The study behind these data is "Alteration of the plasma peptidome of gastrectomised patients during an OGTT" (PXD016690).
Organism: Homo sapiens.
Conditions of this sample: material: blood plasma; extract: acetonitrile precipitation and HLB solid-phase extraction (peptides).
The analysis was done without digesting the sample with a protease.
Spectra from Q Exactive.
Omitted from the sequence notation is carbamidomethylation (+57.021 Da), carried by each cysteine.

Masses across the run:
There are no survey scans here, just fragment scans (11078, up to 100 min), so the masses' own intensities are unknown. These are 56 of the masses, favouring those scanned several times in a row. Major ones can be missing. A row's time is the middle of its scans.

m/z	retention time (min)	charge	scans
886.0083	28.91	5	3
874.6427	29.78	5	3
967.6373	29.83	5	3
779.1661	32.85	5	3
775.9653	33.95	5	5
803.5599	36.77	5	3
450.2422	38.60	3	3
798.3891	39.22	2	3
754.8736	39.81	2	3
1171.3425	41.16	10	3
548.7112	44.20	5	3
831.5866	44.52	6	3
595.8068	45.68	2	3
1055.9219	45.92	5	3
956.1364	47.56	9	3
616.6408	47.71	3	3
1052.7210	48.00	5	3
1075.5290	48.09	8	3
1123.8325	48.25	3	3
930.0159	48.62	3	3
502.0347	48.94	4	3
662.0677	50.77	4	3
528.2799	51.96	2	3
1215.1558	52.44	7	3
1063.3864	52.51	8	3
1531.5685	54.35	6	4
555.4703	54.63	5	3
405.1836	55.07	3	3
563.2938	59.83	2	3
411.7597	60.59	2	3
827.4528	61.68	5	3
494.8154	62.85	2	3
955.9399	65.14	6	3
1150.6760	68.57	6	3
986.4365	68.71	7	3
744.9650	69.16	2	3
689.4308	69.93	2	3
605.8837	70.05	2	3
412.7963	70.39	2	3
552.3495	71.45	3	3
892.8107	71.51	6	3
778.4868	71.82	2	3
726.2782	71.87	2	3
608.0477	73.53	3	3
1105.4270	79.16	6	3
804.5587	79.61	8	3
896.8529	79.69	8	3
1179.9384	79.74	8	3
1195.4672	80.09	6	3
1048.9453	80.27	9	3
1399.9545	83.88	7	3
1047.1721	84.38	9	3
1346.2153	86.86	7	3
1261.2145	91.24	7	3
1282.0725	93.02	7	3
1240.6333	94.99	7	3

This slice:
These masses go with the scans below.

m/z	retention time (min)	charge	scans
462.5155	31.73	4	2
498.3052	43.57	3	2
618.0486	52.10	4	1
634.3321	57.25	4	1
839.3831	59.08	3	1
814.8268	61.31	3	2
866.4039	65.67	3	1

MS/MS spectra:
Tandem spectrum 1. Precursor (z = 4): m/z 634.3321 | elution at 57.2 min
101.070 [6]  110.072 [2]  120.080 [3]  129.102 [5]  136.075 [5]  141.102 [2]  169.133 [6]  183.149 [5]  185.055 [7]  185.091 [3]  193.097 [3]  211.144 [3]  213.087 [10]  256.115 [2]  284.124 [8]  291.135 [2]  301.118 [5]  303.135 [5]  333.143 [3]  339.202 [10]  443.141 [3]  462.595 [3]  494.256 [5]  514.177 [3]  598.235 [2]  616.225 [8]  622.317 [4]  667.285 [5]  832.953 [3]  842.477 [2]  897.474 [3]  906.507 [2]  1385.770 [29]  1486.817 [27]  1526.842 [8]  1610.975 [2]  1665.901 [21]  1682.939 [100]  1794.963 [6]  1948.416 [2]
First choice: DDPDAPLQPVTPLQLFEGRRNR
Certainty: possible
Also possible: none
Identified fragments: 101.070 is imm Q | 120.080 is imm F | 183.149 is int(PL-CO) | 185.091 is int(DP-CO) | 211.144 is int(PL) | 213.087 is int(DP) | 284.124 is int(PDA) | 339.202 is int(PLQ) | 443.141 is b4 | 462.595 is y11^3 | 494.256 is int(PDAPL) | 514.177 is b5 | 622.317 is int(PDAPLQ) | 1385.770 is y11 | 1486.817 is y12 | 1665.901 is y14-NH3 | 1682.939 is y14

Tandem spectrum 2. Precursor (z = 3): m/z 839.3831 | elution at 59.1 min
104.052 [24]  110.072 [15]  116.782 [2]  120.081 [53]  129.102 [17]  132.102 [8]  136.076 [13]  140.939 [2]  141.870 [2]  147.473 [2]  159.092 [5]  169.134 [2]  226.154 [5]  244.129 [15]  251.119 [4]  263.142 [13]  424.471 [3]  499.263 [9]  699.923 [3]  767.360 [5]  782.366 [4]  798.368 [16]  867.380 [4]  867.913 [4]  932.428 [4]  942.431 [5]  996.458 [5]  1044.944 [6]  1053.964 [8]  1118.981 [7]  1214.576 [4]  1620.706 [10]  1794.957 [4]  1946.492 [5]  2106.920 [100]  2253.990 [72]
First choice: DRNLPSDSQDLGQHGLEEDFML
Certainty: probable
Also possible: none
Identified fragments: 104.052 is imm M | 110.072 is imm H | 120.081 is imm F | 132.102 is y1 | 263.142 is y2 | 499.263 is b4 | 782.366 is b14^2 | 798.368 is b7 | 867.380 is b8-H2O | 996.458 is b18^2 | 1044.944 is b19-H2O^2 | 1053.964 is b19^2 | 1118.981 is b20-NH3^2 | 1620.706 is b15 | 2106.920 is b19 | 2253.990 is b20

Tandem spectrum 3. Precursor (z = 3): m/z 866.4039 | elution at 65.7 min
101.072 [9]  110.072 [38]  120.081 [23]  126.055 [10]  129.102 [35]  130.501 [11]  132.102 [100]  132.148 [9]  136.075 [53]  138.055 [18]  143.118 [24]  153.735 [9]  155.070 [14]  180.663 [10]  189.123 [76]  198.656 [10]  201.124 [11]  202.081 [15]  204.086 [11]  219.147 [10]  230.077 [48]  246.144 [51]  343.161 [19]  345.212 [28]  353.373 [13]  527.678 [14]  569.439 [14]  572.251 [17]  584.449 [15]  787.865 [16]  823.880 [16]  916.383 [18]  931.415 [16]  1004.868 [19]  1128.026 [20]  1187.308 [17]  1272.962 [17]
First choice: NDLEDKNSPFYYDWHSLQVGGL
Certainty: probable
Also possible: none
Identified fragments: 101.072 is imm Q | 110.072 is imm H | 120.081 is imm F | 132.102 is y1 | 136.075 is imm Y | 189.123 is y2 | 201.124 is int(SL) | 202.081 is a2 | 230.077 is b2 | 246.144 is y3 | 343.161 is b3 | 345.212 is y4 | 572.251 is b10-NH3^2 | 1128.026 is y19^2

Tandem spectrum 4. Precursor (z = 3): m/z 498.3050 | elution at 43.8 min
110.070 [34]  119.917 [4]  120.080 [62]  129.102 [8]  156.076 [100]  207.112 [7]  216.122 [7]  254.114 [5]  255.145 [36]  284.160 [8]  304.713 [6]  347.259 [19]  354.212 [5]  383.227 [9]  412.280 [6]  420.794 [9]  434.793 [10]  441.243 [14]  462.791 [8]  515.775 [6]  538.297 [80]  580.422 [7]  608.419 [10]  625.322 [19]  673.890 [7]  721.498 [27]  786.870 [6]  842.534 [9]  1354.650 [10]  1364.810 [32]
First choice: KPRLLLFSPSVVH
Certainty: confident
Also possible: none
Identified fragments: 110.070 is imm H | 120.080 is imm F | 156.076 is y1 | 255.145 is y2 | 284.160 is int(PSV) | 304.713 is b5^2 | 354.212 is y3 | 383.227 is int(PSVV) | 434.793 is b7^2 | 441.243 is y4 | 538.297 is y5 | 608.419 is b5 | 625.322 is y6 | 673.890 is y12-H2O^2 | 721.498 is b6 | 1364.810 is y12

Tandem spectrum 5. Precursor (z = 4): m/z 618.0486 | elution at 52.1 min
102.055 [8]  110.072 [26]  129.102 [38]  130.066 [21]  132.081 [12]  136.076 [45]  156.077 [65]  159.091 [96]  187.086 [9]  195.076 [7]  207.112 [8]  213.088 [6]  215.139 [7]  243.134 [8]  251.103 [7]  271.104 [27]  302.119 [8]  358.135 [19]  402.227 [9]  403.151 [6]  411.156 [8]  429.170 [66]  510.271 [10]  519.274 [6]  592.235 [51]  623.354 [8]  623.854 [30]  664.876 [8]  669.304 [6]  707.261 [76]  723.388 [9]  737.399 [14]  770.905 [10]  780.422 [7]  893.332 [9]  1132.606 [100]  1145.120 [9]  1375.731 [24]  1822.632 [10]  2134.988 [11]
First choice: KEKHYYIGIIETTWDYASDH
Certainty: confident
Also possible: none
Identified fragments: 102.055 is imm E | 110.072 is imm H | 136.076 is imm Y | 156.077 is y1 | 159.091 is imm W | 215.139 is int(IE-CO) | 243.134 is int(IE) | 271.104 is y2 | 358.135 is y3 | 411.156 is y4-H2O | 429.170 is y4 | 510.271 is b8^2 | 592.235 is y5 | 623.354 is b10^2 | 707.261 is y6 | 893.332 is y7 | 1132.606 is b9

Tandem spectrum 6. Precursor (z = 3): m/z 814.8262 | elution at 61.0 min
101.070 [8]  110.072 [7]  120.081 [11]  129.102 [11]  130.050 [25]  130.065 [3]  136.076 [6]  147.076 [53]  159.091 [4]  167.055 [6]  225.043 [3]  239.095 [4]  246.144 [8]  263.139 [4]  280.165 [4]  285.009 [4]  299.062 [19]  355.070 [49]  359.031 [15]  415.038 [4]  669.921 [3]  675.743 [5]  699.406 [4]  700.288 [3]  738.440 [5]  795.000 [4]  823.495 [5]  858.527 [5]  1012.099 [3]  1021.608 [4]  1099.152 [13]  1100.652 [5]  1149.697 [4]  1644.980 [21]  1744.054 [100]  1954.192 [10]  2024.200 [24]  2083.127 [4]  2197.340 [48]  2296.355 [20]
First choice: KPRLLLFSPSVVHLGVPLSVGVQ
Certainty: possible
Also possible: none
Identified fragments: 101.070 is imm Q | 110.072 is imm H | 120.081 is imm F | 130.050 is y1-NH3 | 147.076 is y1 | 246.144 is y2 | 699.406 is y7 | 1012.099 is b19-H2O^2 | 1099.152 is b21^2 | 1100.652 is y21-NH3^2 | 1644.980 is b15 | 1744.054 is b16 | 1954.192 is b18 | 2024.200 is b19-NH3 | 2197.340 is b21 | 2296.355 is b22

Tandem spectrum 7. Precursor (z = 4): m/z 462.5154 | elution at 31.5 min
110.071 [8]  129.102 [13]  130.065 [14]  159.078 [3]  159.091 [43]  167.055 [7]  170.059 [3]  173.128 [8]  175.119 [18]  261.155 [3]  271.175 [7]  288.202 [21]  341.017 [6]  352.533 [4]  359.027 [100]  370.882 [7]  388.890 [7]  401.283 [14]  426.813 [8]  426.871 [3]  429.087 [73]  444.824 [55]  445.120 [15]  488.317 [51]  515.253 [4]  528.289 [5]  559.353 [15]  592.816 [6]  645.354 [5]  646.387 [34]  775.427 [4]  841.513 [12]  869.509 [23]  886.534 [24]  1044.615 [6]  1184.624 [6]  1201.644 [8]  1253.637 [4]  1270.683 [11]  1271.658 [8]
First choice: KITHRIHWESASLLR
Certainty: confident
Also possible: none
Identified fragments: 110.071 is imm H | 159.078 is int(SA) | 159.091 is imm W | 175.119 is y1 | 271.175 is y2-NH3 | 288.202 is y2 | 401.283 is y3 | 488.317 is y4 | 559.353 is y5 | 592.816 is b9-NH3^2 | 646.387 is y6 | 775.427 is y7 | 869.509 is b7-NH3 | 886.534 is b7 | 1184.624 is b9-NH3 | 1201.644 is b9 | 1270.683 is b10-H2O | 1271.658 is b10-NH3

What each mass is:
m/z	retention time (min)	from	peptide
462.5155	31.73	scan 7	KITHRIHWESASLLR
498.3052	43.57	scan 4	KPRLLLFSPSVVH
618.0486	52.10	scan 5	KEKHYYIGIIETTWDYASDH
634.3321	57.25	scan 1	DDPDAPLQPVTPLQLFEGRRNR (uncertain)
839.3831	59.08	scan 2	DRNLPSDSQDLGQHGLEEDFML
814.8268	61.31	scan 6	KPRLLLFSPSVVHLGVPLSVGVQ (uncertain)
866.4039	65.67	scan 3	NDLEDKNSPFYYDWHSLQVGGL